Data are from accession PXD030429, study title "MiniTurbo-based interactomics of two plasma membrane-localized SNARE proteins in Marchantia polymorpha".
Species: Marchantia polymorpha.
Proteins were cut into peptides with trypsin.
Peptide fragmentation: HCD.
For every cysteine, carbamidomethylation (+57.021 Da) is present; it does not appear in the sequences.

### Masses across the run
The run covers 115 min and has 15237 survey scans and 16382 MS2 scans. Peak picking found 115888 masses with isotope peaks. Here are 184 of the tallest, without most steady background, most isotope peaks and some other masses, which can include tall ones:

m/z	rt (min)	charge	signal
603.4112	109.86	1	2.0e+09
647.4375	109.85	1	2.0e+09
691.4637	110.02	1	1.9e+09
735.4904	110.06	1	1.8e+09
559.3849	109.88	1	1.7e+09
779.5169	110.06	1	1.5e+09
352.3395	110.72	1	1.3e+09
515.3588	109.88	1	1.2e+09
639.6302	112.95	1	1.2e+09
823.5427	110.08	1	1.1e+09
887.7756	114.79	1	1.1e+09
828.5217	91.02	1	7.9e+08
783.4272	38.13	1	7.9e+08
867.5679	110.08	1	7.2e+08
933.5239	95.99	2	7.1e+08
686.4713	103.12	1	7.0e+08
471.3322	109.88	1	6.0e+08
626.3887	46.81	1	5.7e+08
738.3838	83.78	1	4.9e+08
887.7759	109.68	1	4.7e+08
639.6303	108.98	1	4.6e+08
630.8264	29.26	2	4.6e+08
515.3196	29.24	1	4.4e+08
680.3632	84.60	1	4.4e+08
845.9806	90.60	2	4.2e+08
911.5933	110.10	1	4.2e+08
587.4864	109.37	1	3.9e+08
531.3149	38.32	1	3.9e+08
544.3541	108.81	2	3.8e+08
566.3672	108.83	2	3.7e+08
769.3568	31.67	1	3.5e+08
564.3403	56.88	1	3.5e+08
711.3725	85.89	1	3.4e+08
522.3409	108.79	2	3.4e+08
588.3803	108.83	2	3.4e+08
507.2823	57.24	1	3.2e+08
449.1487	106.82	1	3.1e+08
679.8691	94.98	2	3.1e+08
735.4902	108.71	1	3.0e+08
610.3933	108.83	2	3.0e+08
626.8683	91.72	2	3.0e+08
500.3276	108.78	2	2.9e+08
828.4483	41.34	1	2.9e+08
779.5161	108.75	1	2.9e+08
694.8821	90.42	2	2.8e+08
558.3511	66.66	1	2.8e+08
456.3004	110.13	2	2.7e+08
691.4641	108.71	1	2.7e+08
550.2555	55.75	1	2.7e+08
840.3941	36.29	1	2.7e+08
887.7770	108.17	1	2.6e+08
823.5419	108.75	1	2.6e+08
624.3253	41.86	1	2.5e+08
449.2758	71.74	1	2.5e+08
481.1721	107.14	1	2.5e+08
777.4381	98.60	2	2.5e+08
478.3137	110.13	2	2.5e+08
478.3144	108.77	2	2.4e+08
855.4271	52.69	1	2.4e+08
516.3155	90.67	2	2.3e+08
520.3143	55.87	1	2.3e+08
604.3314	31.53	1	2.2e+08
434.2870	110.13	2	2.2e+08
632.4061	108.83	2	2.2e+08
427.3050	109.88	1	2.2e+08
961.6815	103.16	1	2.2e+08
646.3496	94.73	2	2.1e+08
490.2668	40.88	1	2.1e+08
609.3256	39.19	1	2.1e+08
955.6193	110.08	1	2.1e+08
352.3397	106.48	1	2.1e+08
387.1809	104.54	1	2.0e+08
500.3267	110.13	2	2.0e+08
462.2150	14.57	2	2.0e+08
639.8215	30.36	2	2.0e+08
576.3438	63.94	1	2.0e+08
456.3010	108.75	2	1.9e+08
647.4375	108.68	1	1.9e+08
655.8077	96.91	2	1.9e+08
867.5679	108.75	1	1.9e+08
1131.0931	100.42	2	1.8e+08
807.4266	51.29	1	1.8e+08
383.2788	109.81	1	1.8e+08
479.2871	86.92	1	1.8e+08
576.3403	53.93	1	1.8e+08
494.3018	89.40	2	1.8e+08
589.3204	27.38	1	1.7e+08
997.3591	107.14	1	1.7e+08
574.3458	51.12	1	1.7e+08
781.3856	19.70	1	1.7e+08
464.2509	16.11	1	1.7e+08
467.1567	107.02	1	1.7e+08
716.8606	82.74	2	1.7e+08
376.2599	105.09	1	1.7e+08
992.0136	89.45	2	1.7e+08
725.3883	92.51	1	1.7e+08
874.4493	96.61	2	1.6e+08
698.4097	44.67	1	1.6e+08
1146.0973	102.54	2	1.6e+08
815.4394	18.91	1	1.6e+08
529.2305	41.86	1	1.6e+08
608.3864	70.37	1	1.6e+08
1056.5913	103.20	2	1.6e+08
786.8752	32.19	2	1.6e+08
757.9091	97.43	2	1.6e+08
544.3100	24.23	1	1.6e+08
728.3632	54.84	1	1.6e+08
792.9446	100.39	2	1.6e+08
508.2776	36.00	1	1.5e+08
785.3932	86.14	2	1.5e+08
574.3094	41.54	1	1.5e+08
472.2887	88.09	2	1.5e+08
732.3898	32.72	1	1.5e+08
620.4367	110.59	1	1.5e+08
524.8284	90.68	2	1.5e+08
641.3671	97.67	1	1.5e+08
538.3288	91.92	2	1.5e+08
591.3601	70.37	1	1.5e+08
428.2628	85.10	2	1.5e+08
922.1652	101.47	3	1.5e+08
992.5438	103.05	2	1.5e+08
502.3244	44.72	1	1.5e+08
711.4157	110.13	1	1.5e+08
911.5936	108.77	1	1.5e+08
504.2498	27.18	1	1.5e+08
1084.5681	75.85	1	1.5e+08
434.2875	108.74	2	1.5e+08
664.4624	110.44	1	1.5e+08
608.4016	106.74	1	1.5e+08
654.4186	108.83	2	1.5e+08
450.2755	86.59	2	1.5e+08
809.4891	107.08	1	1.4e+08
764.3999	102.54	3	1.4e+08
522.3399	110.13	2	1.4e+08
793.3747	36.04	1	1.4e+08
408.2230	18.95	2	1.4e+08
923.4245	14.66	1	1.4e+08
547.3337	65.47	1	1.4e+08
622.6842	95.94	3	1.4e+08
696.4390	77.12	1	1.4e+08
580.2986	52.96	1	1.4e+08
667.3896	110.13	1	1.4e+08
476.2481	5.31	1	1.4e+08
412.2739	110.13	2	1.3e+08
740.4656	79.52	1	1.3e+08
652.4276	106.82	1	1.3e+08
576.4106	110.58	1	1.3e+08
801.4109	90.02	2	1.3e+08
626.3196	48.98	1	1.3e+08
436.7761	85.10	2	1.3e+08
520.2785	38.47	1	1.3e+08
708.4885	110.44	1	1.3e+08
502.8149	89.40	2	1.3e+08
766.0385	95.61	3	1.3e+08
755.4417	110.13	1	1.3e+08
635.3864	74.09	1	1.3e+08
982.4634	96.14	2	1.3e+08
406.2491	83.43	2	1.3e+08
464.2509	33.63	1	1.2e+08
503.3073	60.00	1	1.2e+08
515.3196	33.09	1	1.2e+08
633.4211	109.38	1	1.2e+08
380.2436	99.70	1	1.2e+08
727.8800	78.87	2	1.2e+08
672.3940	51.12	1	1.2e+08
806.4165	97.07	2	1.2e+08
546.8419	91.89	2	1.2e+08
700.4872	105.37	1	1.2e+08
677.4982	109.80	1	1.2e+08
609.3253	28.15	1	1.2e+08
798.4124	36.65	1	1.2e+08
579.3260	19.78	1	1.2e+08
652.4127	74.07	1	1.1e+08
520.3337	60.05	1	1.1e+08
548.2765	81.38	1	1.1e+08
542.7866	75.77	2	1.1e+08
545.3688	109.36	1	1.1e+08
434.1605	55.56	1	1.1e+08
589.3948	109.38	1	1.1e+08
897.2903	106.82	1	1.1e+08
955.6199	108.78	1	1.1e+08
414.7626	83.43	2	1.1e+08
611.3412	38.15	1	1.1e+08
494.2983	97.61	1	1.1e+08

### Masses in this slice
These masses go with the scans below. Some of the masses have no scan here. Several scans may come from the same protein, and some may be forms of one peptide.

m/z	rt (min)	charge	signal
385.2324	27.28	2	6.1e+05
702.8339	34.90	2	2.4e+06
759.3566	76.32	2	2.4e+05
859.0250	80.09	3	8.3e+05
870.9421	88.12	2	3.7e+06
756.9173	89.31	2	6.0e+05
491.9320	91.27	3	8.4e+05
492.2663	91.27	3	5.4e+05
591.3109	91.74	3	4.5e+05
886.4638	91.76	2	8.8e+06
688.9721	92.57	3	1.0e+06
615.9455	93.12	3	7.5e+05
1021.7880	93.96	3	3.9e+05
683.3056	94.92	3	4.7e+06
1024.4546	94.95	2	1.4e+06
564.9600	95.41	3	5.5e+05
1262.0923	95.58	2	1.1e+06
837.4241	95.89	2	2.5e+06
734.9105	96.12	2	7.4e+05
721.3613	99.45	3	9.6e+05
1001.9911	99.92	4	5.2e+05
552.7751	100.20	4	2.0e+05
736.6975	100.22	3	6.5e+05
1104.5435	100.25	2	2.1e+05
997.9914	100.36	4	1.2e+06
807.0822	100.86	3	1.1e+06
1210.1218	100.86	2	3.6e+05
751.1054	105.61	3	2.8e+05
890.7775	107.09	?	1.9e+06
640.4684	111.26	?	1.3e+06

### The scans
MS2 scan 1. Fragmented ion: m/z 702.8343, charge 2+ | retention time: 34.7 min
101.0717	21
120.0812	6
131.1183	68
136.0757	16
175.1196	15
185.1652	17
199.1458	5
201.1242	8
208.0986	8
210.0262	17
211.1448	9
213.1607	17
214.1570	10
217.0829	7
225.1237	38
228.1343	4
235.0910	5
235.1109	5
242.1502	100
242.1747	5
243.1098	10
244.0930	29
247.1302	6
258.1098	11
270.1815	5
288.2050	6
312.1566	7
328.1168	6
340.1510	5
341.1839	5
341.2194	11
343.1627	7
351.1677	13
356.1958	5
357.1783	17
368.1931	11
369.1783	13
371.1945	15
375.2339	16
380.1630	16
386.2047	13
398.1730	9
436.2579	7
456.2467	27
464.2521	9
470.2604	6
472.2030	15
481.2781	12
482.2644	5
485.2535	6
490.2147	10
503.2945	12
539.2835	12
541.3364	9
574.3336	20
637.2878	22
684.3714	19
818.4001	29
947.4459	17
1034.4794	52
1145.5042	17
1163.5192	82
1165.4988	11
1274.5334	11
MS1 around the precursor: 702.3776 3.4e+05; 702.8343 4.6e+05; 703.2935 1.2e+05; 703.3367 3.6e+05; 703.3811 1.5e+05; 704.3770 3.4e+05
Peptide matches: {"LQESEDEAQSLR": "99%"}
Source protein: Carbohydrate binding module family 25 domain-containing protein (AXG93_1712s1580, A0A176VYV4)
Interpreted peaks: 242.1502: b2+ | 1163.5192: y10+ | 1034.4794: y9+ | 225.1237: b2-NH3+ | 818.4001: y7+ | 637.2878: y11-H2O++ | 101.0717: imm. Q | 574.3336: y5+ | 947.4459: y8+ | 1145.5042: y10-H2O+ | 375.2339: y3+ | 175.1196: y1+ | 371.1945: b3+ | 503.2945: y4+ | 258.1098: QE internal | 214.1570: a2+ | 201.1242: SL internal | 217.0829: ES internal | 288.2050: y2+

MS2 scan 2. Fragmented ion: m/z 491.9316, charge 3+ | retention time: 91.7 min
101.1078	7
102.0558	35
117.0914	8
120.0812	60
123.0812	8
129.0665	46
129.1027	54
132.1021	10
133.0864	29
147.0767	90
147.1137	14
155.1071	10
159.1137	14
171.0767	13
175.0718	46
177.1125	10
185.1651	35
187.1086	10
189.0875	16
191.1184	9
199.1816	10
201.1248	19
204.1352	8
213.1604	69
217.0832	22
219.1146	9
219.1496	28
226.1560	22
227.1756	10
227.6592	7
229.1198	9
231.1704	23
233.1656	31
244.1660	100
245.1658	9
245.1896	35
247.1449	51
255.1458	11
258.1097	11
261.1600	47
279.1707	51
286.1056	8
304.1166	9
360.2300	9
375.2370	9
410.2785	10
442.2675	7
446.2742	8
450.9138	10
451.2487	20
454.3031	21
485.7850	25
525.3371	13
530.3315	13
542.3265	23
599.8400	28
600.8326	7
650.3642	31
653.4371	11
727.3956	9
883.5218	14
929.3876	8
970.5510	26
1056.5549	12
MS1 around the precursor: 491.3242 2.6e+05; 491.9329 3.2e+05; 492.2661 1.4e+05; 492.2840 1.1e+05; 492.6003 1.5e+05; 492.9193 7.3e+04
Peptide matches: {"SSTDISTEKAPLPK": "99%"}
Source protein: Carbohydrate binding module family 25 domain-containing protein (AXG93_1712s1580, A0A176VYV4)
Interpreted peaks: 244.1660: y2+ | 147.0767: a2+ | 129.1027: y1-H2O+ | 175.0718: b2+ | 102.0558: imm. E | 650.3642: y12++ | 599.8400: y11++ | 970.5510: y9+ | 485.7850: y9++ | 542.3265: y10++ | 226.1560: y2-H2O+ | 454.3031: y4+ | 883.5218: y8+ | 147.1137: y1+ | 525.3371: y5+ | 258.1097: b3-H2O+ | 653.4371: y6+ | 410.2785: KAPL internal | 304.1166: STD internal | 286.1056: STD-H2O internal | 101.1078: imm. K | 227.6592: y4++ | 442.2675: y8++

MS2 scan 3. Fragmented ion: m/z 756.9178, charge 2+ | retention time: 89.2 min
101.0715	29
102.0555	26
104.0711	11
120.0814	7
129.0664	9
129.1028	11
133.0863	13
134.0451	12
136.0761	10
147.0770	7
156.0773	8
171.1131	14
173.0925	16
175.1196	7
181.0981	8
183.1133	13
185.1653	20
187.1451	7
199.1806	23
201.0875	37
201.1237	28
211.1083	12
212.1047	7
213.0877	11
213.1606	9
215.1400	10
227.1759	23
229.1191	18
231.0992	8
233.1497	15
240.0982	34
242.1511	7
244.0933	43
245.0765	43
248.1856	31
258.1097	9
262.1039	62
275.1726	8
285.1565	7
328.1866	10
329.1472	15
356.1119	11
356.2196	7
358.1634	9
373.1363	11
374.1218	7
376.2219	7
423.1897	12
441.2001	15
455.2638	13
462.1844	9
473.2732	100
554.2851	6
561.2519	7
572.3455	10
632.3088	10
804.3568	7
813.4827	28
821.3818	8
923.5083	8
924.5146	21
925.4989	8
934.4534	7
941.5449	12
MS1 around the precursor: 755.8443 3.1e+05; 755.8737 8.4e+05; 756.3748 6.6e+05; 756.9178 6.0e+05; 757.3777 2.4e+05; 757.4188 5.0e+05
Peptide matches: {"EVETLQGALVPTQK": "99%"}
Source protein: Carbohydrate binding module family 25 domain-containing protein (AXG93_1712s1580, A0A176VYV4)
Interpreted peaks: 473.2732: y4+ | 101.0715: imm. Q | 813.4827: y8+ | 201.1237: a2+ | 102.0555: a1+ | 924.5146: y9-NH3+ | 229.1191: b2+ | 441.2001: b4-H2O+ | 455.2638: y4-H2O+ | 941.5449: y9+ | 211.1083: b2-H2O+ | 129.1028: y1-H2O+ | 572.3455: y5+ | 358.1634: b3+ | 275.1726: y2+ | 242.1511: GAL internal | 376.2219: y3+ | 554.2851: b5-H2O+

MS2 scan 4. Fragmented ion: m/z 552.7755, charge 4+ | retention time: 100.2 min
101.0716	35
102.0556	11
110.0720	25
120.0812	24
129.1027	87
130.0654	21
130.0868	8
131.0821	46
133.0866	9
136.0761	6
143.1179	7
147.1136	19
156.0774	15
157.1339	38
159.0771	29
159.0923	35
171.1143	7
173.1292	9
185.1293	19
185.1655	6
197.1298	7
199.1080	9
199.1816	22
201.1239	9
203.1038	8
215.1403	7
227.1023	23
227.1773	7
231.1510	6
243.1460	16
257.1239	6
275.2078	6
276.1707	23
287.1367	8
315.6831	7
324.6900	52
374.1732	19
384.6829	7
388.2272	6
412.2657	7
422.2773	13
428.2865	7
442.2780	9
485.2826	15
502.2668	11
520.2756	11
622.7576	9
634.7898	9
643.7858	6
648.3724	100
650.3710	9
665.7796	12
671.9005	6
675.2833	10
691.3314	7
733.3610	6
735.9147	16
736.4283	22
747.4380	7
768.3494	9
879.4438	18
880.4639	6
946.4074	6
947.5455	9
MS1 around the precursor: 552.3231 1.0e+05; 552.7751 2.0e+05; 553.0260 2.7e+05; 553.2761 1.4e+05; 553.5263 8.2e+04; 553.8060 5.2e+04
Peptide matches: {"SAQQCQDKWESLVPEFKK": "99%"}
Source protein: Myb-like domain-containing protein (Mp_1g26740, A0AAF6AUL9)
Interpreted peaks: 648.3724: y5+ | 129.1027: y1-H2O+ | 324.6900: y5++ | 131.0821: a2+ | 101.0716: imm. Q | 159.0923: imm. W | 159.0771: b2+ | 120.0812: imm. F | 147.1136: y1+ | 374.1732: PEF internal | 422.2773: y3+ | 665.7796: b11-H2O++ | 502.2668: PEFK internal | 102.0556: imm. E | 947.5455: y8+ | 622.7576: b10-NH3++ | 287.1367: b3+ | 130.0868: y1-NH3+ | 315.6831: y5-H2O++ | 747.4380: y6+ | 946.4074: b8+ | 275.2078: y2+

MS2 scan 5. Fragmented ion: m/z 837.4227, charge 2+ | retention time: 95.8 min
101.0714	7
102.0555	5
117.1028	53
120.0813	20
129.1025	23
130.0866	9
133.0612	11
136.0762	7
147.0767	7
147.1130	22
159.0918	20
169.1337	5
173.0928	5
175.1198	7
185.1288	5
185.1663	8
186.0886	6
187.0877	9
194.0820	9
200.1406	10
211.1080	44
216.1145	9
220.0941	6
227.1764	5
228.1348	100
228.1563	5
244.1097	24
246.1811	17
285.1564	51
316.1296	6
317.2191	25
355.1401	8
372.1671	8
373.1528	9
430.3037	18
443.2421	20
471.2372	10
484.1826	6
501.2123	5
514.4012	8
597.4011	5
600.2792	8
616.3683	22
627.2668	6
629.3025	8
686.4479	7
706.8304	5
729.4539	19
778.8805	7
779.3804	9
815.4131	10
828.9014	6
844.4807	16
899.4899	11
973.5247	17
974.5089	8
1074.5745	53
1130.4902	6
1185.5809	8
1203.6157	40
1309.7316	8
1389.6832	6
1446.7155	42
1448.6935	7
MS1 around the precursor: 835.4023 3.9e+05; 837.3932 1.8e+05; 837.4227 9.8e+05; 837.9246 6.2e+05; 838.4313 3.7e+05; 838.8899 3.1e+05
Peptide matches: {"VQGWETEDLGEIAVK": "99%"}
Source protein: Adenosine kinase (AXG93_48s1130, A0A176VX86)
Interpreted peaks: 228.1348: b2+ | 1074.5745: y10+ | 285.1564: b3+ | 211.1080: b2-NH3+ | 1446.7155: y13+ | 1203.6157: y11+ | 317.2191: y3+ | 244.1097: GW internal | 129.1025: y1-H2O+ | 616.3683: y6+ | 147.1130: y1+ | 443.2421: a4+ | 159.0918: imm. W | 729.4539: y7+ | 430.3037: y4+ | 973.5247: y9+ | 246.1811: y2+ | 844.4807: y8+ | 200.1406: a2+ | 471.2372: b4+ | 216.1145: GW-CO internal | 130.0866: y1-NH3+ | 373.1528: GWE internal | 779.3804: y14-NH3++ | 355.1401: GWE-H2O internal | 600.2792: b5+ | 372.1671: QGW internal | 101.0714: imm. Q | 778.8805: y14-H2O++ | 1389.6832: y12+ | 316.1296: WE internal | 186.0886: QG internal | 501.2123: QGWE internal | 102.0555: imm. E | 185.1288: IA internal

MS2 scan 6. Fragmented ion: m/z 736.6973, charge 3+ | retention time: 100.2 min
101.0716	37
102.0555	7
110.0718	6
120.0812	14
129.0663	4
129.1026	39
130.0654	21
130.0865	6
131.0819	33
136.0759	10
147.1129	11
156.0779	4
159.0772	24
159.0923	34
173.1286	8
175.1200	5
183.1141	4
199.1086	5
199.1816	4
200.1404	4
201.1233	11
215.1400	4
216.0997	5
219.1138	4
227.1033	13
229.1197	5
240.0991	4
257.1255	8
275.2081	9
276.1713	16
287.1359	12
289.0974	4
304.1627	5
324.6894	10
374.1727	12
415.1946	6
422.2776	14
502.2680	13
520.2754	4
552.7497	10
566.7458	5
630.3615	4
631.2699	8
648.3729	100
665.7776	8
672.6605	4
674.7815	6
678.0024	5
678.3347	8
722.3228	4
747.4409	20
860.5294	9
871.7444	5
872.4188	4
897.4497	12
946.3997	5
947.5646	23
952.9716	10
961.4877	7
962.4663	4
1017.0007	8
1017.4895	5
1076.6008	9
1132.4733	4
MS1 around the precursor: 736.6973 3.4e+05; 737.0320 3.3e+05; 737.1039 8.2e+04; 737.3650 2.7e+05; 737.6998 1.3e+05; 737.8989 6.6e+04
The same neutral mass as scan 4, in a different charge state and at about the same time. Shared peaks include that scan's b8+, y1+, y2+, y3+, y5+, y5++, y6+ and y8+.
Peptide matches: {"SAQQCQDKWESLVPEFKK": "99%"}
Source protein: Myb-like domain-containing protein (Mp_1g26740, A0AAF6AUL9)
Interpreted peaks: 648.3729: y5+ | 129.1026: y1-H2O+ | 101.0716: imm. Q | 159.0923: imm. W | 131.0819: a2+ | 159.0772: b2+ | 947.5646: y8+ | 747.4409: y6+ | 276.1713: FK internal | 422.2776: y3+ | 120.0812: imm. F | 502.2680: PEFK internal | 227.1033: PE internal | 374.1727: PEF internal | 897.4497: y14++ | 287.1359: b3+ | 147.1129: y1+ | 201.1233: SL internal | 952.9716: y15-NH3++ | 324.6894: y5++ | 1076.6008: y9+ | 275.2081: y2+ | 860.5294: y7+ | 173.1286: SL-CO internal | 1017.0007: y16-NH3++ | 665.7776: b11-H2O++ | 257.1255: QQ internal | 631.2699: b10++ | 961.4877: y15++ | 102.0555: imm. E | 674.7815: b11++ | 415.1946: b4+ | 130.0865: y1-NH3+ | 566.7458: b9++ | 199.1086: PE-CO internal | 946.3997: b8+ | 289.0974: QC internal | 183.1141: SL-H2O internal | 630.3615: y5-H2O+ | 722.3228: b12-H2O++

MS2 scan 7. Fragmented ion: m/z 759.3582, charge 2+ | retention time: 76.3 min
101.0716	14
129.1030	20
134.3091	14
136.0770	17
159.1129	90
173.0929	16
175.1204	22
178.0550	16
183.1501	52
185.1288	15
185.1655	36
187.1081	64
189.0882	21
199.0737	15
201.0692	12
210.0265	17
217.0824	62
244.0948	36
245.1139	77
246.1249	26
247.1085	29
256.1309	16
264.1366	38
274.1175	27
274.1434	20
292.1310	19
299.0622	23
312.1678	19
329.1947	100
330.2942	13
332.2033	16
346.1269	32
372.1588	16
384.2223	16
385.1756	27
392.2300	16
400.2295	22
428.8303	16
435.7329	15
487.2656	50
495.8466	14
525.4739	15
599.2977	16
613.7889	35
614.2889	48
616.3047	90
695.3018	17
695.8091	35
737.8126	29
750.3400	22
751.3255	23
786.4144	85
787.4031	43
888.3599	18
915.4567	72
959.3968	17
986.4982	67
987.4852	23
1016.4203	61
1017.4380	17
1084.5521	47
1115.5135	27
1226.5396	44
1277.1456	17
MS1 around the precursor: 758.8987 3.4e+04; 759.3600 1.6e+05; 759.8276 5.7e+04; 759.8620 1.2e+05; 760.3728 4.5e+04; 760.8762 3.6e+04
Peptide matches: {"SVSEEAEGIESAPGR": "99%"}
Source protein: AAA+ ATPase domain-containing protein (AXG93_2742s1000, A0A176VGT3)
Interpreted peaks: 329.1947: y3+ | 616.3047: y6+ | 159.1129: a2+ | 786.4144: y8+ | 915.4567: y9+ | 986.4982: y10+ | 187.1081: b2+ | 217.0824: SE internal | 487.2656: y5+ | 614.2889: y12-NH3++ | 613.7889: y12-H2O++ | 346.1269: SEE internal | 385.1756: b4-H2O+ | 1115.5135: y11+ | 750.3400: precursor-H2O++ | 400.2295: y4+ | 175.1204: y1+ | 189.0882: SE-CO internal | 274.1434: b3+ | 312.1678: y3-NH3+ | 256.1309: b3-H2O+ | 199.0737: SE-H2O internal

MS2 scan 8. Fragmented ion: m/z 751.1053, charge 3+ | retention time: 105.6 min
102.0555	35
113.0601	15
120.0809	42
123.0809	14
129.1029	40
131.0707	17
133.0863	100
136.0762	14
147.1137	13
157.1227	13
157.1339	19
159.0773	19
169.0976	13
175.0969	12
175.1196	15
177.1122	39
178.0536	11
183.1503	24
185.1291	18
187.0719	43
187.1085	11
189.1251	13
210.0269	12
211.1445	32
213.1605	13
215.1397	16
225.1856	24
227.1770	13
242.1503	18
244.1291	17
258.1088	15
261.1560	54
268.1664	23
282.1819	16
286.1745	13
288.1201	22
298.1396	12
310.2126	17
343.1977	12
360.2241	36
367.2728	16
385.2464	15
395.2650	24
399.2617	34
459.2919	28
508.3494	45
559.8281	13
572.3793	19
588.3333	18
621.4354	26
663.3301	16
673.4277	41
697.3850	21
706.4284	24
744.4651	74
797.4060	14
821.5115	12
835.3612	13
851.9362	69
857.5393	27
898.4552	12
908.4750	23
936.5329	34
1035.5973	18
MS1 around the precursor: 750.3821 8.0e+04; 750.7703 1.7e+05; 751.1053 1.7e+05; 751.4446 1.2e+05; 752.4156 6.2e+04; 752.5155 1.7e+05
Peptide matches: no peptide assigned

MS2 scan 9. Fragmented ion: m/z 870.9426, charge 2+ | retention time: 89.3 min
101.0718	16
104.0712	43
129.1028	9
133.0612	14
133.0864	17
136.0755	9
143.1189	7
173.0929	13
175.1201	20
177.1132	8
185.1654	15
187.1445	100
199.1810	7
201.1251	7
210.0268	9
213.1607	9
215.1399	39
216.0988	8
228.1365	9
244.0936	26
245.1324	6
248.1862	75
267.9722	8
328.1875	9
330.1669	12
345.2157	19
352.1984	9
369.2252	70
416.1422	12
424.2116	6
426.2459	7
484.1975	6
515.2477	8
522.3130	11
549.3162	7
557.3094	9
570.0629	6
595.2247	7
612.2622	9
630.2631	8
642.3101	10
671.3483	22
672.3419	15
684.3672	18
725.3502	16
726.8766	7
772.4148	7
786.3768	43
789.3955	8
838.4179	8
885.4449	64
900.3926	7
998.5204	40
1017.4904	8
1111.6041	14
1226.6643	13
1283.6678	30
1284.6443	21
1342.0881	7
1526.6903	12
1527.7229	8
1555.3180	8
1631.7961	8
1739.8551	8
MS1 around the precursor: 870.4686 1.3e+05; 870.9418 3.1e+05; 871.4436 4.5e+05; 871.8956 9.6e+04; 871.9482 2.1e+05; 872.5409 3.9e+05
Peptide matches: {"TIDQGDLLVDNSTPPR": "99%"}
Source protein: Myb-like domain-containing protein (Mp_1g26740, A0AAF6AUL9)
Interpreted peaks: 187.1445: a2+ | 369.2252: y3+ | 885.4449: y8+ | 786.3768: y7+ | 998.5204: y9+ | 215.1399: b2+ | 1283.6678: y12+ | 244.0936: DQ internal | 671.3483: y6+ | 175.1201: y1+ | 725.3502: b7-H2O+ | 101.0718: imm. Q | 185.1654: LV-CO internal | 1111.6041: y10+ | 416.1422: DQGD internal | 330.1669: b3+ | 352.1984: y3-NH3+ | 557.3094: y5+ | 213.1607: LV internal | 612.2622: b6-H2O+ | 328.1875: LVD internal | 515.2477: b5+ | 216.0988: DQ-CO internal

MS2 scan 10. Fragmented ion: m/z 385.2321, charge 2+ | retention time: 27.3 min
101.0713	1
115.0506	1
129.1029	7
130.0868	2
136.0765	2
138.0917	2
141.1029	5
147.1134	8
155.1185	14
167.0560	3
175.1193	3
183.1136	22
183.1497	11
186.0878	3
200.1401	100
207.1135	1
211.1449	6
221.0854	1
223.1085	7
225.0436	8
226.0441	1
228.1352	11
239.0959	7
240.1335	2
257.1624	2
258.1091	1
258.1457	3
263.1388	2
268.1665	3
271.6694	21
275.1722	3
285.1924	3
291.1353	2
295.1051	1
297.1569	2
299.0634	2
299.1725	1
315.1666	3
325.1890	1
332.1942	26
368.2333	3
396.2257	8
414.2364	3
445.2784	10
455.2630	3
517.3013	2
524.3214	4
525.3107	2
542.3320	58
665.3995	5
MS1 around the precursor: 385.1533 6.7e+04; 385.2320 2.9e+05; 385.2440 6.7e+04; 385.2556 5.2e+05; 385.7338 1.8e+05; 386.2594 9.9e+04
Peptide matches: {"NLPIGQK": "99%"}
Source protein: Myb-like domain-containing protein (Mp_1g26740, A0AAF6AUL9)
Interpreted peaks: 200.1401: a2+ | 542.3320: y5+ | 332.1942: y3+ | 271.6694: y5++ | 183.1497: LP-CO internal | 228.1352: b2+ | 445.2784: y4+ | 396.2257: PIGQ internal | 147.1134: y1+ | 129.1029: y1-H2O+ | 211.1449: LP internal | 258.1457: y2-NH3+ | 268.1665: PIG internal | 186.0878: GQ internal | 275.1722: y2+ | 315.1666: y3-NH3+ | 130.0868: y1-NH3+ | 525.3107: y5-NH3+ | 257.1624: y2-H2O+ | 299.1725: IGQ internal | 101.0713: imm. Q | 325.1890: b3+

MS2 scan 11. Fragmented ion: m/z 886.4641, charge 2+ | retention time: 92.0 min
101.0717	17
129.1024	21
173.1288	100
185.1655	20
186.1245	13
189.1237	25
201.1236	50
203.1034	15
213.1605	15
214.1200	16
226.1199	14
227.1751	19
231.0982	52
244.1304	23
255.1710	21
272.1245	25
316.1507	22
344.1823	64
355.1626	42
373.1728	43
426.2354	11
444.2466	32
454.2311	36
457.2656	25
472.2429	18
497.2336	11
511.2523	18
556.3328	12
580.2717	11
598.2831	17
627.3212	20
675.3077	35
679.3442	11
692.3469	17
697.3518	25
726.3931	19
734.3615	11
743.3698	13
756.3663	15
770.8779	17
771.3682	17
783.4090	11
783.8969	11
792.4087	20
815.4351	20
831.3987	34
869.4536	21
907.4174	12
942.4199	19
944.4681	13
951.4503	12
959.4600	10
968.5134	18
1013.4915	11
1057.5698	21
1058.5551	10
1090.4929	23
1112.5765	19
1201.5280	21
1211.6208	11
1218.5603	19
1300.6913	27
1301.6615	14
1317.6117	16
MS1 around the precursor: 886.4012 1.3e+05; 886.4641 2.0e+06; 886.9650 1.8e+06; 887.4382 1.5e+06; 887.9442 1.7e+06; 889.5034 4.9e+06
Peptide matches: {"TVDGVGSVLEGNNKNVVA": "90%"}
Source protein: Myb-like domain-containing protein (Mp_1g26740, A0AAF6AUL9)
Interpreted peaks: 173.1288: a2+ | 201.1236: b2+ | 373.1728: b4+ | 355.1626: b4-H2O+ | 454.2311: b5-H2O+ | 444.2466: a5+ | 1300.6913: y13+ | 697.3518: b8-H2O+ | 272.1245: VDG internal | 189.1237: y2+ | 244.1304: VGS internal | 316.1507: b3+ | 1057.5698: y10+ | 815.4351: y8+ | 792.4087: b16++ | 472.2429: b5+ | 511.2523: b6-H2O+ | 598.2831: b7-H2O+ | 214.1200: GVG internal | 226.1199: VGS-H2O internal | 944.4681: y9+ | 734.3615: b15-NH3++ | 783.8969: b16-NH3++ | 783.4090: b16-H2O++

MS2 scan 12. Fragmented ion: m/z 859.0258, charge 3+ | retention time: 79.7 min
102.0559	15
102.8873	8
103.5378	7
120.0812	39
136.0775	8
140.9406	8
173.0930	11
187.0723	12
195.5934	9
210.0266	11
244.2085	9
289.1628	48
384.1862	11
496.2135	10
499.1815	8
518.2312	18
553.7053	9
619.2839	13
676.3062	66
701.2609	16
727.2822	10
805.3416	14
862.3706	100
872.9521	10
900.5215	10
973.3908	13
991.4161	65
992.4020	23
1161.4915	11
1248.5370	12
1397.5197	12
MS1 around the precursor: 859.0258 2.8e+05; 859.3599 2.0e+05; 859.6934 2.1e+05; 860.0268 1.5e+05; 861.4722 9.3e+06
Peptide matches: {"TGNSSSMAGSNGEFSGIEGEGTNDNR": "90%"}
Source protein: Myb-like domain-containing protein (Mp_1g26740, A0AAF6AUL9)
Interpreted peaks: 862.3706: y8+ | 676.3062: y6+ | 991.4161: y9+ | 289.1628: y2+ | 120.0812: imm. F | 518.2312: y4+ | 102.0559: imm. E | 805.3416: y7+ | 619.2839: y5+ | 973.3908: y9-H2O+ | 1397.5197: b15-NH3+ | 1248.5370: y12+ | 187.0723: GE internal | 1161.4915: y11+ | 496.2135: y9++

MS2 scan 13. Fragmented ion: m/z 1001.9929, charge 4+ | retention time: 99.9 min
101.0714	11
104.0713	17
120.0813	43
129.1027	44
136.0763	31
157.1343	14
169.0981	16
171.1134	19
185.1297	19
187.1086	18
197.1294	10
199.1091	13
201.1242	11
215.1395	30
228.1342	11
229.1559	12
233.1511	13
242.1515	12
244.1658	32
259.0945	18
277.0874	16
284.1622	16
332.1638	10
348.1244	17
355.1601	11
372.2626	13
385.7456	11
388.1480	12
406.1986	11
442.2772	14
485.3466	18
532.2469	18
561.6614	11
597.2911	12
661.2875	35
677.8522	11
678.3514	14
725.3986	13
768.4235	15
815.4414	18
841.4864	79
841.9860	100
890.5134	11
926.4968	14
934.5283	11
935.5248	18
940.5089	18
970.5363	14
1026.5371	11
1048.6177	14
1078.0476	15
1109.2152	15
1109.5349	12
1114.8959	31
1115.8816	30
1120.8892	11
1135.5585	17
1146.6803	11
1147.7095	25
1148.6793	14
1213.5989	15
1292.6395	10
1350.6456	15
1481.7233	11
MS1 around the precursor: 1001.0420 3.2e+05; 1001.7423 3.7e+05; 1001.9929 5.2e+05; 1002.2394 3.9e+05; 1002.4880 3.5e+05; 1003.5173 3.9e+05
Peptide matches: {"LAM[Oxidation]EAEPTLANFDSAGVDSGMPKDVENNIQLEDLKPK selected as M+2": "90%"}
Source protein: Carbohydrate binding module family 25 domain-containing protein (AXG93_1712s1580, A0A176VYV4)
Interpreted peaks: 129.1027: y1-H2O+ | 120.0813: imm. F | 661.2875: b6+ | 244.1658: y2+ | 1114.8959: y31+++ | 185.1297: b2+ | 532.2469: b5+ | 940.5089: y16++ | 485.3466: y4+ | 348.1244: AM[Oxidation]E internal | 1135.5585: y20++ | 1078.0476: y19++ | 1213.5989: y22++ | 157.1343: a2+ | 372.2626: y3+ | 597.2911: b6-CH4SO+ | 101.0714: imm. Q | 228.1342: AGV internal | 1292.6395: y24++ | 332.1638: b3+

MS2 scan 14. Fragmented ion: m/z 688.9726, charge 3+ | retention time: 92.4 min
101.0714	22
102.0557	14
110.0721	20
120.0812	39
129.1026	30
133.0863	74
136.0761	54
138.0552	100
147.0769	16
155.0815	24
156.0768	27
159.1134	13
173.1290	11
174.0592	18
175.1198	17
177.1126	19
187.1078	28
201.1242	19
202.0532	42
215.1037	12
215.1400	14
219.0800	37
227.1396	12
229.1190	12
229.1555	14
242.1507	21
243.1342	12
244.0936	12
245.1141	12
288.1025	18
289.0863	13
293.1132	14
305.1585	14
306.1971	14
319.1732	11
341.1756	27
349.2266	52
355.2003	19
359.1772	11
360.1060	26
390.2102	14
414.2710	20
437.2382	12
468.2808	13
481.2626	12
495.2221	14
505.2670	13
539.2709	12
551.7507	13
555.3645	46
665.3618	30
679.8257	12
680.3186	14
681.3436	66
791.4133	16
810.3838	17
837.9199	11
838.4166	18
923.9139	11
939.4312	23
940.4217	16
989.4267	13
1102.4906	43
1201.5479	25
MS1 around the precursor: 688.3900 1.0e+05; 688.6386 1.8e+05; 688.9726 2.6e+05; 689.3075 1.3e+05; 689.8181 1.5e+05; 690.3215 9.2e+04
Peptide matches: {"AM[Oxidation]SVDEDVVYEEPGHAGSR selected as M+1": "99%"}
Source protein: Myb-like domain-containing protein (Mp_1g26740, A0AAF6AUL9)
Interpreted peaks: 681.3436: y7+ | 136.0761: imm. Y | 1102.4906: y10+ | 219.0800: b2+ | 341.1756: y7++ | 360.1060: DED internal | 155.0815: b2-CH4SO+ | 939.4312: y9+ | 110.0721: imm. H | 288.1025: b3-H2O+ | 810.3838: y8+ | 175.1198: y1+ | 390.2102: y4+ | 102.0557: imm. E | 551.7507: y10++ | 319.1732: y3+

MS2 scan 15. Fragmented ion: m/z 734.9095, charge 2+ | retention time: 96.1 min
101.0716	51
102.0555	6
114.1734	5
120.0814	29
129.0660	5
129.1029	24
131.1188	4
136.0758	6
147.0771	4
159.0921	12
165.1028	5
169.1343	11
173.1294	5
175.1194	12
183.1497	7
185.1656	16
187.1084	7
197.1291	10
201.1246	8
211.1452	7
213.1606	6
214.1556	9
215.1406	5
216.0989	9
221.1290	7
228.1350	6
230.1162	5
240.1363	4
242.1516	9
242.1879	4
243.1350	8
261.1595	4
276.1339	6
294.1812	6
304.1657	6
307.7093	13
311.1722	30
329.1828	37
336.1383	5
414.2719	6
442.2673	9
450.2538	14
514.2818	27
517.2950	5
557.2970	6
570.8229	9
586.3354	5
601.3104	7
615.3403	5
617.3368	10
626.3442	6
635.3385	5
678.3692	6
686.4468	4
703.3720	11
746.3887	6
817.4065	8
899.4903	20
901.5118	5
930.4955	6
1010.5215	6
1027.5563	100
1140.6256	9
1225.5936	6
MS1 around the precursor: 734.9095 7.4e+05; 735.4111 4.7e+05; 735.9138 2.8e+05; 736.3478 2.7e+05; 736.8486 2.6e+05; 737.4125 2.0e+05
Peptide matches: {"ISQLPLAEGKQER": "99%"}
Source protein: Adenosine kinase (AXG93_48s1130, A0A176VX86)
Interpreted peaks: 1027.5563: y9+ | 101.0716: imm. Q | 329.1828: b3+ | 311.1722: b3-H2O+ | 514.2818: y9++ | 175.1194: y1+ | 617.3368: y5+ | 570.8229: y10++ | 242.1516: QL internal | 216.0989: SQ internal | 442.2673: b4+ | 214.1556: QL-CO internal | 201.1246: b2+ | 183.1497: LP-CO internal | 211.1452: LP internal | 746.3887: y6+ | 304.1657: y2+ | 678.3692: y12++ | 930.4955: y8+ | 1010.5215: y9-NH3+ | 626.3442: y11-NH3++ | 414.2719: a4+ | 102.0555: imm. E | 173.1294: a2+

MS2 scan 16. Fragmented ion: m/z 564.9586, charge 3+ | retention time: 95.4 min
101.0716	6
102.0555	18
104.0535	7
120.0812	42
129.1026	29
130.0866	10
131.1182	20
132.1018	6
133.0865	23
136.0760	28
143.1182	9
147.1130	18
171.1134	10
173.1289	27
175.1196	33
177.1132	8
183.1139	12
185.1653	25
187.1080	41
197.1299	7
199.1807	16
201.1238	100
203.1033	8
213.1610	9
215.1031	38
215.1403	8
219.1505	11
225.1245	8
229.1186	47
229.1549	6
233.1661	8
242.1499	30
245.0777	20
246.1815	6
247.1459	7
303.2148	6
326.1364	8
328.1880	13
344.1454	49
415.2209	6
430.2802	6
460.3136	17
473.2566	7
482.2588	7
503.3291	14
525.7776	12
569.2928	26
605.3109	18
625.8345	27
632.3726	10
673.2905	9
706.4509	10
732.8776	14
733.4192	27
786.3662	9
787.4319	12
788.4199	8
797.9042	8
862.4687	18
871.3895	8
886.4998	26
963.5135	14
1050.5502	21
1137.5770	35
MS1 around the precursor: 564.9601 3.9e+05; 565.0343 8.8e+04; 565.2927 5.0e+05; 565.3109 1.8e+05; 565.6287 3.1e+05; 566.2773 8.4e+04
Peptide matches: {"VEDVLSSTETESLKR": "99%"}
Source protein: Carbohydrate binding module family 25 domain-containing protein (AXG93_1712s1580, A0A176VYV4)
Interpreted peaks: 201.1238: a2+ | 344.1454: b3+ | 229.1186: b2+ | 187.1080: DV-CO internal | 215.1031: DV internal | 1137.5770: y10+ | 175.1196: y1+ | 733.4192: y6+ | 625.8345: y11++ | 569.2928: y10++ | 185.1653: VL-CO internal | 1050.5502: y9+ | 245.0777: ED internal | 102.0555: imm. E | 862.4687: y7+ | 503.3291: y4+ | 732.8776: y13++ | 963.5135: y8+ | 328.1880: DVL internal | 525.7776: y9++ | 632.3726: y5+ | 213.1610: VL internal | 326.1364: b3-H2O+ | 482.2588: y8++ | 473.2566: y8-H2O++ | 415.2209: DVLS internal | 303.2148: y2+

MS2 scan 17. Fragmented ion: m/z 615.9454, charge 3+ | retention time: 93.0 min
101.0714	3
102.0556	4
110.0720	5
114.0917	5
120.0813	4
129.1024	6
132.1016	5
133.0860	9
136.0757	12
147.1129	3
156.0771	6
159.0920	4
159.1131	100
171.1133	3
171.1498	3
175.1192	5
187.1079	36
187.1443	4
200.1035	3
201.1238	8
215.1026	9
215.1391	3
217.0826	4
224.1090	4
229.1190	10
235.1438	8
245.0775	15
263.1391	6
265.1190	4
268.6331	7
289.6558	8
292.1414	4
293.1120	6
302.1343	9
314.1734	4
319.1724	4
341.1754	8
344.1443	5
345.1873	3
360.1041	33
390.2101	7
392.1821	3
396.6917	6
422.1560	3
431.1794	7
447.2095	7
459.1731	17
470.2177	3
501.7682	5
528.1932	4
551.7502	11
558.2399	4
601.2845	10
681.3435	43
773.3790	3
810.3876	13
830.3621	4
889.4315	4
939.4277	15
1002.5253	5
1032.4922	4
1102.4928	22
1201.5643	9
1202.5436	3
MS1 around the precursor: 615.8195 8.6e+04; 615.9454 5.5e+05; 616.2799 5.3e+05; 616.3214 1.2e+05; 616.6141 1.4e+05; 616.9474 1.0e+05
Peptide matches: {"SVDEDVVYEEPGHAGSR": "99%"}
Source protein: Myb-like domain-containing protein (Mp_1g26740, A0AAF6AUL9)
Interpreted peaks: 159.1131: a2+ | 681.3435: y7+ | 187.1079: b2+ | 360.1041: DED internal | 1102.4928: y10+ | 459.1731: VDED internal | 939.4277: y9+ | 245.0775: DE internal | 810.3876: y8+ | 136.0757: imm. Y | 551.7502: y10++ | 601.2845: y11++ | 302.1343: b3+ | 1201.5643: y11+ | 215.1026: VD internal | 341.1754: y7++ | 235.1438: VY-CO internal | 390.2101: y4+ | 431.1794: b4+ | 293.1120: YE internal | 396.6917: y8-H2O++ | 263.1391: VY internal | 175.1192: y1+ | 344.1443: VDE internal | 110.0720: imm. H | 102.0556: imm. E | 830.3621: y15++ | 528.1932: b5-H2O+ | 217.0826: DE-CO internal | 314.1734: DVV internal | 292.1414: PGH internal | 319.1724: y3+ | 265.1190: YE-CO internal | 392.1821: VYE internal | 422.1560: YEE internal | 470.2177: y9++

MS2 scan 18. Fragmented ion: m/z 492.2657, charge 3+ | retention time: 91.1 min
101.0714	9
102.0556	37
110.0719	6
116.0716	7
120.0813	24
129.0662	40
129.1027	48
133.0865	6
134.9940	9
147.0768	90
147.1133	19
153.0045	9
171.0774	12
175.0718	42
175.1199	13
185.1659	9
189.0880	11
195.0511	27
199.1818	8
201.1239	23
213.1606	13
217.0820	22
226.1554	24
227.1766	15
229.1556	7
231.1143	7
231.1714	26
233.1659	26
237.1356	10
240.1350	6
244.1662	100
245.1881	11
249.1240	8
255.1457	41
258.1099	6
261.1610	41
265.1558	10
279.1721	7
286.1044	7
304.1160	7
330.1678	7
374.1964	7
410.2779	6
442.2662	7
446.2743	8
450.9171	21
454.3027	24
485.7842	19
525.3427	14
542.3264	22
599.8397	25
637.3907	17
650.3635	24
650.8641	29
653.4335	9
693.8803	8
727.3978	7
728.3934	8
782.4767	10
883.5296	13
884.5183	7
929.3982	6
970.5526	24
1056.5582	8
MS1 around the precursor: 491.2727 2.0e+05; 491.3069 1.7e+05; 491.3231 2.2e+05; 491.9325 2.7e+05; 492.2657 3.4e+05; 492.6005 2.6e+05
Peptide matches: {"SSTDISTEKAPLPK selected as M+1": "99%"}
Source protein: Carbohydrate binding module family 25 domain-containing protein (AXG93_1712s1580, A0A176VYV4)
Interpreted peaks: 244.1662: y2+ | 147.0768: a2+ | 129.1027: y1-H2O+ | 175.0718: b2+ | 102.0556: imm. E | 650.8641: y12++ isotope | 599.8397: y11++ | 226.1554: y2-H2O+ | 970.5526: y9+ | 650.3635: y12++ | 454.3027: y4+ | 542.3264: y10++ | 485.7842: y9++ | 147.1133: y1+ | 525.3427: y5+ | 883.5296: y8+ | 782.4767: y7+ | 653.4335: y6+ | 693.8803: y13++ | 304.1160: STD internal | 330.1678: TDI internal | 442.2662: y8++ | 286.1044: STD-H2O internal | 410.2779: KAPL internal | 258.1099: b3-H2O+

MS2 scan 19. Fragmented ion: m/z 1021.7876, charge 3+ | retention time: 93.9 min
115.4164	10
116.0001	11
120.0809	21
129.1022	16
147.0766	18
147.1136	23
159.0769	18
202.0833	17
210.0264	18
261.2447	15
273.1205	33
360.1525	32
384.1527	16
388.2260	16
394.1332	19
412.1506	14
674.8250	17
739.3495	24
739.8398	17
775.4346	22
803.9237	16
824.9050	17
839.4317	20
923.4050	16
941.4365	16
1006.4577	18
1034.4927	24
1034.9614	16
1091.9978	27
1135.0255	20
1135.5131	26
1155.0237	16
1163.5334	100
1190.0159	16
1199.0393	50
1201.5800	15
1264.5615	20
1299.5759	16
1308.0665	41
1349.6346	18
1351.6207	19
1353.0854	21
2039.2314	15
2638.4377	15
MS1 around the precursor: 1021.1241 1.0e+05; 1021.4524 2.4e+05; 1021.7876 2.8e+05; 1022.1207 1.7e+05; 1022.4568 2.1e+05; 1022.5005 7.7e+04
Peptide matches: {"TGNSSSMAGSNGEFSGIEGEGTNDNRTSGLK selected as M+2": "90%"}
Source protein: Myb-like domain-containing protein (Mp_1g26740, A0AAF6AUL9)
Interpreted peaks: 1163.5334: y23++ | 1199.0393: y24++ | 1308.0665: y26++ | 273.1205: b3+ | 360.1525: b4+ | 739.3495: y14++ | 1034.4927: y20++ | 147.1136: y1+ | 775.4346: y7+ | 120.0809: imm. F | 1264.5615: y25++ | 1135.0255: y22++ | 1351.6207: y27++ | 159.0769: b2+ | 202.0833: NS internal | 674.8250: y13++ | 1299.5759: y26-NH3++ | 1155.0237: y23-NH3++ | 388.2260: y7++ | 941.4365: y18++ | 129.1022: y1-H2O+

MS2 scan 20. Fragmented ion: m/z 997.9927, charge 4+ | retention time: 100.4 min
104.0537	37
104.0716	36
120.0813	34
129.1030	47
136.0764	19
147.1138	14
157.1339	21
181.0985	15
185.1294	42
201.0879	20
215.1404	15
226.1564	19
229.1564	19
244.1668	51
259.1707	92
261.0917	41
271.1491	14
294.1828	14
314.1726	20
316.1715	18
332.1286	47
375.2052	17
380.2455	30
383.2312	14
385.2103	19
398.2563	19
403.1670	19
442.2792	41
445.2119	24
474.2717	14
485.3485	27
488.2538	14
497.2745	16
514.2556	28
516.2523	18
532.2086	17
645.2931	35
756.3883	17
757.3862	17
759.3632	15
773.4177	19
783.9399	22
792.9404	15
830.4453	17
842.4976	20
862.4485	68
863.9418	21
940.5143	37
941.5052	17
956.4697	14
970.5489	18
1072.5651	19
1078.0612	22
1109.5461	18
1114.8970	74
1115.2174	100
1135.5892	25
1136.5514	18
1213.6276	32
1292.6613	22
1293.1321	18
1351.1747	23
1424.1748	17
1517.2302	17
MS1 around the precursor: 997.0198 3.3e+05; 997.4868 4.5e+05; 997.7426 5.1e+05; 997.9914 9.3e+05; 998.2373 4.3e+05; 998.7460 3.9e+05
Peptide matches: {"LAMEAEPTLANFDSAGVDSGMPKDVENNIQLEDLKPK selected as M+2": "90%"}
Source protein: Carbohydrate binding module family 25 domain-containing protein (AXG93_1712s1580, A0A176VYV4)
Interpreted peaks: 1114.8970: y31+++ | 244.1668: y2+ | 129.1030: y1-H2O+ | 332.1286: AME internal | 185.1294: b2+ | 104.0537: imm. M | 940.5143: y16++ | 645.2931: b6+ | 120.0813: imm. F | 1213.6276: y22++ | 485.3485: y4+ | 1135.5892: y20++ | 445.2119: b4+ | 1078.0612: y19++ | 1292.6613: y24++ | 157.1339: a2+ | 842.4976: y7+ | 403.1670: AMEA internal | 226.1564: y2-H2O+ | 516.2523: b5+ | 970.5489: y8+ | 316.1715: b3+ | 757.3862: y20+++ | 497.2745: PTLAN internal | 488.2538: a5+ | 383.2312: PTLA internal | 147.1138: y1+ | 956.4697: b9+

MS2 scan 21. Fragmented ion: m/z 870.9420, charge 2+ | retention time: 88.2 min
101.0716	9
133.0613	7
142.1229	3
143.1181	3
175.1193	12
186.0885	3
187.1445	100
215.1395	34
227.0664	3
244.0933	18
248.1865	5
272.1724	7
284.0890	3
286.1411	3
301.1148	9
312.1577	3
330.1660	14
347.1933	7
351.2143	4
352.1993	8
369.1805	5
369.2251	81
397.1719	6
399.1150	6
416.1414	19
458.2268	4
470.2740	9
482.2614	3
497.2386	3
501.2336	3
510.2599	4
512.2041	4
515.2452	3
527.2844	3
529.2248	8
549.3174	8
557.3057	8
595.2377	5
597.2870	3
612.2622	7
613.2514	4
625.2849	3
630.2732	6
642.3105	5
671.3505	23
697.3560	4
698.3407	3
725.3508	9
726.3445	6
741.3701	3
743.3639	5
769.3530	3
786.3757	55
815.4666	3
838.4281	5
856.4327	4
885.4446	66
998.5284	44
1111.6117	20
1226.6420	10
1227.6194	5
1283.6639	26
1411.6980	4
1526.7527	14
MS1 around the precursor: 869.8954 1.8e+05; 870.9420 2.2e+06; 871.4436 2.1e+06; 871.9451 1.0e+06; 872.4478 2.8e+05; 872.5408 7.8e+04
The same precursor as scan 9. Recurring here: scan 9's y3+, y5+, y6+, y7+, y8+, y9+, y10+ and y12+.
Peptide matches: {"TIDQGDLLVDNSTPPR": "99%"}
Source protein: Myb-like domain-containing protein (Mp_1g26740, A0AAF6AUL9)
Interpreted peaks: 187.1445: a2+ | 369.2251: y3+ | 885.4446: y8+ | 786.3757: y7+ | 998.5284: y9+ | 215.1395: b2+ | 1283.6639: y12+ | 671.3505: y6+ | 1111.6117: y10+ | 416.1414: DQGD internal | 244.0933: DQ internal | 1526.7527: y14+ | 330.1660: b3+ | 175.1193: y1+ | 1226.6420: y11+ | 725.3508: b7-H2O+ | 101.0716: imm. Q | 470.2740: y4+ | 301.1148: DQG internal | 557.3057: y5+ | 352.1993: y3-NH3+ | 612.2622: b6-H2O+ | 272.1724: y2+ | 630.2732: b6+ | 743.3639: b7+ | 838.4281: b8-H2O+ | 351.2143: y3-H2O+ | 613.2514: b6-NH3+ | 458.2268: b4+ | 697.3560: y13-H2O++ | 286.1411: GDL internal | 312.1577: b3-H2O+ | 515.2452: b5+ | 769.3530: y7-NH3+ | 186.0885: QG internal | 497.2386: b5-H2O+

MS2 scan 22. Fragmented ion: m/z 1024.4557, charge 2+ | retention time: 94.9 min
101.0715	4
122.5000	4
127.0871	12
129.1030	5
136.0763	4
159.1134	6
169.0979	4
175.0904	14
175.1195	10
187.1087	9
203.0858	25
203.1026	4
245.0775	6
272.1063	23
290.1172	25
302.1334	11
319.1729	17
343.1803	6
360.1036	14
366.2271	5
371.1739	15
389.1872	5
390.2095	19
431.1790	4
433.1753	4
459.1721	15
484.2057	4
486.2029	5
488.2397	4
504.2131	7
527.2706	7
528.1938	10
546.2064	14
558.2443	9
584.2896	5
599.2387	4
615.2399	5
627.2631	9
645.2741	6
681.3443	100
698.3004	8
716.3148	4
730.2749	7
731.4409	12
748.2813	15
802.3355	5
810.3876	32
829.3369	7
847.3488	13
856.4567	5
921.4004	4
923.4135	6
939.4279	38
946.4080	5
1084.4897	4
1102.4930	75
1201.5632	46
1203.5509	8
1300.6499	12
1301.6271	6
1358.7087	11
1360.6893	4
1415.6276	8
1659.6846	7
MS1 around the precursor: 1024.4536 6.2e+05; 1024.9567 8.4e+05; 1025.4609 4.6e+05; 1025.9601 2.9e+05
Compared with scan 17, this peptide measures about 202.08 Da heavier. Recurring here: scan 17's y1+, y3+, y4+, y7+, y8+, y9+, y10+ and y11+. Moved by the same mass: that scan's b2+ to 389.1872 (b4+ here), b3+ to 504.2131 (b5+ here).
Peptide matches: {"AMSVDEDVVYEEPGHAGSR": "99%"}
Source protein: Myb-like domain-containing protein (Mp_1g26740, A0AAF6AUL9)
Interpreted peaks: 681.3443: y7+ | 1102.4930: y10+ | 1201.5632: y11+ | 939.4279: y9+ | 810.3876: y8+ | 290.1172: b3+ | 203.0858: b2+ | 272.1063: b3-H2O+ | 390.2095: y4+ | 319.1729: y3+ | 371.1739: b4-H2O+ | 459.1721: VDED internal | 748.2813: b7+ | 360.1036: DED internal | 175.0904: a2+ | 847.3488: b8+ | 302.1334: SVD internal | 175.1195: y1+ | 187.1087: SV internal | 829.3369: b8-H2O+ | 504.2131: b5+ | 527.2706: y5+ | 730.2749: b7-H2O+ | 923.4135: y17++ | 159.1134: SV-CO internal | 245.0775: DE internal | 615.2399: b6-H2O+ | 584.2896: y6+ | 389.1872: b4+ | 946.4080: b9+ | 486.2029: b5-H2O+ | 169.0979: SV-H2O internal | 1084.4897: y10-H2O+ | 433.1753: MSVD internal | 136.0763: imm. Y | 431.1790: SVDE internal

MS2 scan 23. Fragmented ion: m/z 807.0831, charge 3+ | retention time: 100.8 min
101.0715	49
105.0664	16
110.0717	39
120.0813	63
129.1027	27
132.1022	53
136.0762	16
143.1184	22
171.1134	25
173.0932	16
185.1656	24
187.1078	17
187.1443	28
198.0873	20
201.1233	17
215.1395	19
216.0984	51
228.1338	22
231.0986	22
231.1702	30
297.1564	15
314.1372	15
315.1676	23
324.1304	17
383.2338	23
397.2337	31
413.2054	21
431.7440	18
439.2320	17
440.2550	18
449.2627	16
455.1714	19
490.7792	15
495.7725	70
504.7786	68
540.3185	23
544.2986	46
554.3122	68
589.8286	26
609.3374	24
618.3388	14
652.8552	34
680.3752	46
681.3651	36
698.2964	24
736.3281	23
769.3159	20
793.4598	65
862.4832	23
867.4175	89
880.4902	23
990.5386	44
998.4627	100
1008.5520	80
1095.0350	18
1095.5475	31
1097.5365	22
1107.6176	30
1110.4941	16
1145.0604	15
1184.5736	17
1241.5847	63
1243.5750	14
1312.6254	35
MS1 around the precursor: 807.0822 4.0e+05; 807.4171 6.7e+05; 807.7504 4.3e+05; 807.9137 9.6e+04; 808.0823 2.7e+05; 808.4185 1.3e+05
Peptide matches: {"TLSHGLALSQVAGSVMGEHPSEVL": "99%"}
Source protein: Myb-like domain-containing protein (Mp_1g26740, A0AAF6AUL9)
Interpreted peaks: 998.4627: y9+ | 867.4175: y8+ | 1008.5520: b10+ | 495.7725: b10-H2O++ | 554.3122: b11++ | 504.7786: b10++ | 793.4598: b8+ | 1241.5847: y12+ | 132.1022: y1+ | 216.0984: SQ internal | 101.0715: imm. Q | 680.3752: b7+ | 544.2986: y5+ | 990.5386: b10-H2O+ | 110.0717: imm. H | 681.3651: y6+ | 1312.6254: y13+ | 652.8552: b14-H2O++ | 397.2337: b8++ | 231.1702: y2+ | 1107.6176: b11+ | 187.1443: a2+ | 589.8286: b12++ | 171.1134: GL internal | 609.3374: b6+ | 862.4832: b9-H2O+ | 315.1676: SQV internal | 880.4902: b9+ | 143.1184: GL-CO internal | 228.1338: QV internal | 1097.5365: y10+ | 413.2054: PSEV internal | 198.0873: SQ-H2O internal | 455.1714: MGEH internal | 215.1395: b2+ | 1095.0350: b22++ | 431.7440: b9-H2O++ | 439.2320: b4+ | 201.1233: LS internal | 324.1304: GEH internal | 1184.5736: y11+ | 187.1078: SV internal | 297.1564: SQV-H2O internal | 314.1372: PSE internal | 618.3388: b13++

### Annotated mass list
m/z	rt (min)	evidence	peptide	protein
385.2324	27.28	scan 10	NLPIGQK	Myb-like domain-containing protein (A0AAF6AUL9)
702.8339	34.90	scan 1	LQESEDEAQSLR	Carbohydrate binding module family 25 domain-containing protein (A0A176VYV4)
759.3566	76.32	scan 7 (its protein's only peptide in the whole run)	SVSEEAEGIESAPGR	AAA+ ATPase domain-containing protein (A0A176VGT3) (rests on one peptide)
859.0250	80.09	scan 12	TGNSSSMAGSNGEFSGIEGEGTNDNR	Myb-like domain-containing protein (A0AAF6AUL9)
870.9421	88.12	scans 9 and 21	TIDQGDLLVDNSTPPR	Myb-like domain-containing protein (A0AAF6AUL9)
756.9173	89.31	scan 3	EVETLQGALVPTQK	Carbohydrate binding module family 25 domain-containing protein (A0A176VYV4)
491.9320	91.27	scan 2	SSTDISTEKAPLPK	Carbohydrate binding module family 25 domain-containing protein (A0A176VYV4)
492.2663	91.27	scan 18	SSTDISTEKAPLPK selected as M+1	Carbohydrate binding module family 25 domain-containing protein (A0A176VYV4)
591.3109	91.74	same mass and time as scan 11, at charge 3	TVDGVGSVLEGNNKNVVA	Myb-like domain-containing protein (A0AAF6AUL9)
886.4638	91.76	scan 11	TVDGVGSVLEGNNKNVVA	Myb-like domain-containing protein (A0AAF6AUL9)
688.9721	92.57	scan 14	AM[Oxidation]SVDEDVVYEEPGHAGSR selected as M+1	Myb-like domain-containing protein (A0AAF6AUL9)
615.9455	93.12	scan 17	SVDEDVVYEEPGHAGSR	Myb-like domain-containing protein (A0AAF6AUL9)
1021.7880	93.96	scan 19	TGNSSSMAGSNGEFSGIEGEGTNDNRTSGLK selected as M+2	Myb-like domain-containing protein (A0AAF6AUL9)
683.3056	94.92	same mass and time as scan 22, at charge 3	AMSVDEDVVYEEPGHAGSR	Myb-like domain-containing protein (A0AAF6AUL9)
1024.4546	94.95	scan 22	AMSVDEDVVYEEPGHAGSR	Myb-like domain-containing protein (A0AAF6AUL9)
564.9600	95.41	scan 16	VEDVLSSTETESLKR	Carbohydrate binding module family 25 domain-containing protein (A0A176VYV4)
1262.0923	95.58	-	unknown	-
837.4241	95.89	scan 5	VQGWETEDLGEIAVK	Adenosine kinase (A0A176VX86)
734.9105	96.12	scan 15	ISQLPLAEGKQER	Adenosine kinase (A0A176VX86)
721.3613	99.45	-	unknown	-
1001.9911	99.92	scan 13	LAM[Oxidation]EAEPTLANFDSAGVDSGMPKDVENNIQLEDLKPK selected as M+2	Carbohydrate binding module family 25 domain-containing protein (A0A176VYV4)
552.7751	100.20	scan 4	SAQQCQDKWESLVPEFKK	Myb-like domain-containing protein (A0AAF6AUL9)
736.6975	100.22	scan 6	SAQQCQDKWESLVPEFKK	Myb-like domain-containing protein (A0AAF6AUL9)
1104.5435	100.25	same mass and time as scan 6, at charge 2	SAQQCQDKWESLVPEFKK	Myb-like domain-containing protein (A0AAF6AUL9)
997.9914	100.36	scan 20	LAMEAEPTLANFDSAGVDSGMPKDVENNIQLEDLKPK selected as M+2	Carbohydrate binding module family 25 domain-containing protein (A0A176VYV4)
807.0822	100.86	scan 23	TLSHGLALSQVAGSVMGEHPSEVL	Myb-like domain-containing protein (A0AAF6AUL9)
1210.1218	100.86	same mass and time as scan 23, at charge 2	TLSHGLALSQVAGSVMGEHPSEVL	Myb-like domain-containing protein (A0AAF6AUL9)
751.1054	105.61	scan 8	unknown	-
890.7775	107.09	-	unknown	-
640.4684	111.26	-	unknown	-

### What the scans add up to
- Scans 1, 2, 3, 13, 16, 18 and 20: 5 peptides of Carbohydrate binding module family 25 domain-containing protein (AXG93_1712s1580, A0A176VYV4). These scans cover residues 733-769, 830-843, 895-909, 1109-1120 and 1200-1213 of its 1361 residues.
- Scans 4, 6, 9, 10, 11, 12, 14, 17, 19, 21, 22 and 23: 9 peptides of Myb-like domain-containing protein (Mp_1g26740, A0AAF6AUL9). These scans cover residues 34-57, 63-81, 141-158, 165-171, 208-254 and 261-278 of its 352 residues.
- Scans 5 and 15: 2 peptides of Adenosine kinase (AXG93_48s1130, A0A176VX86). These scans cover residues 237-264 of its 349 residues.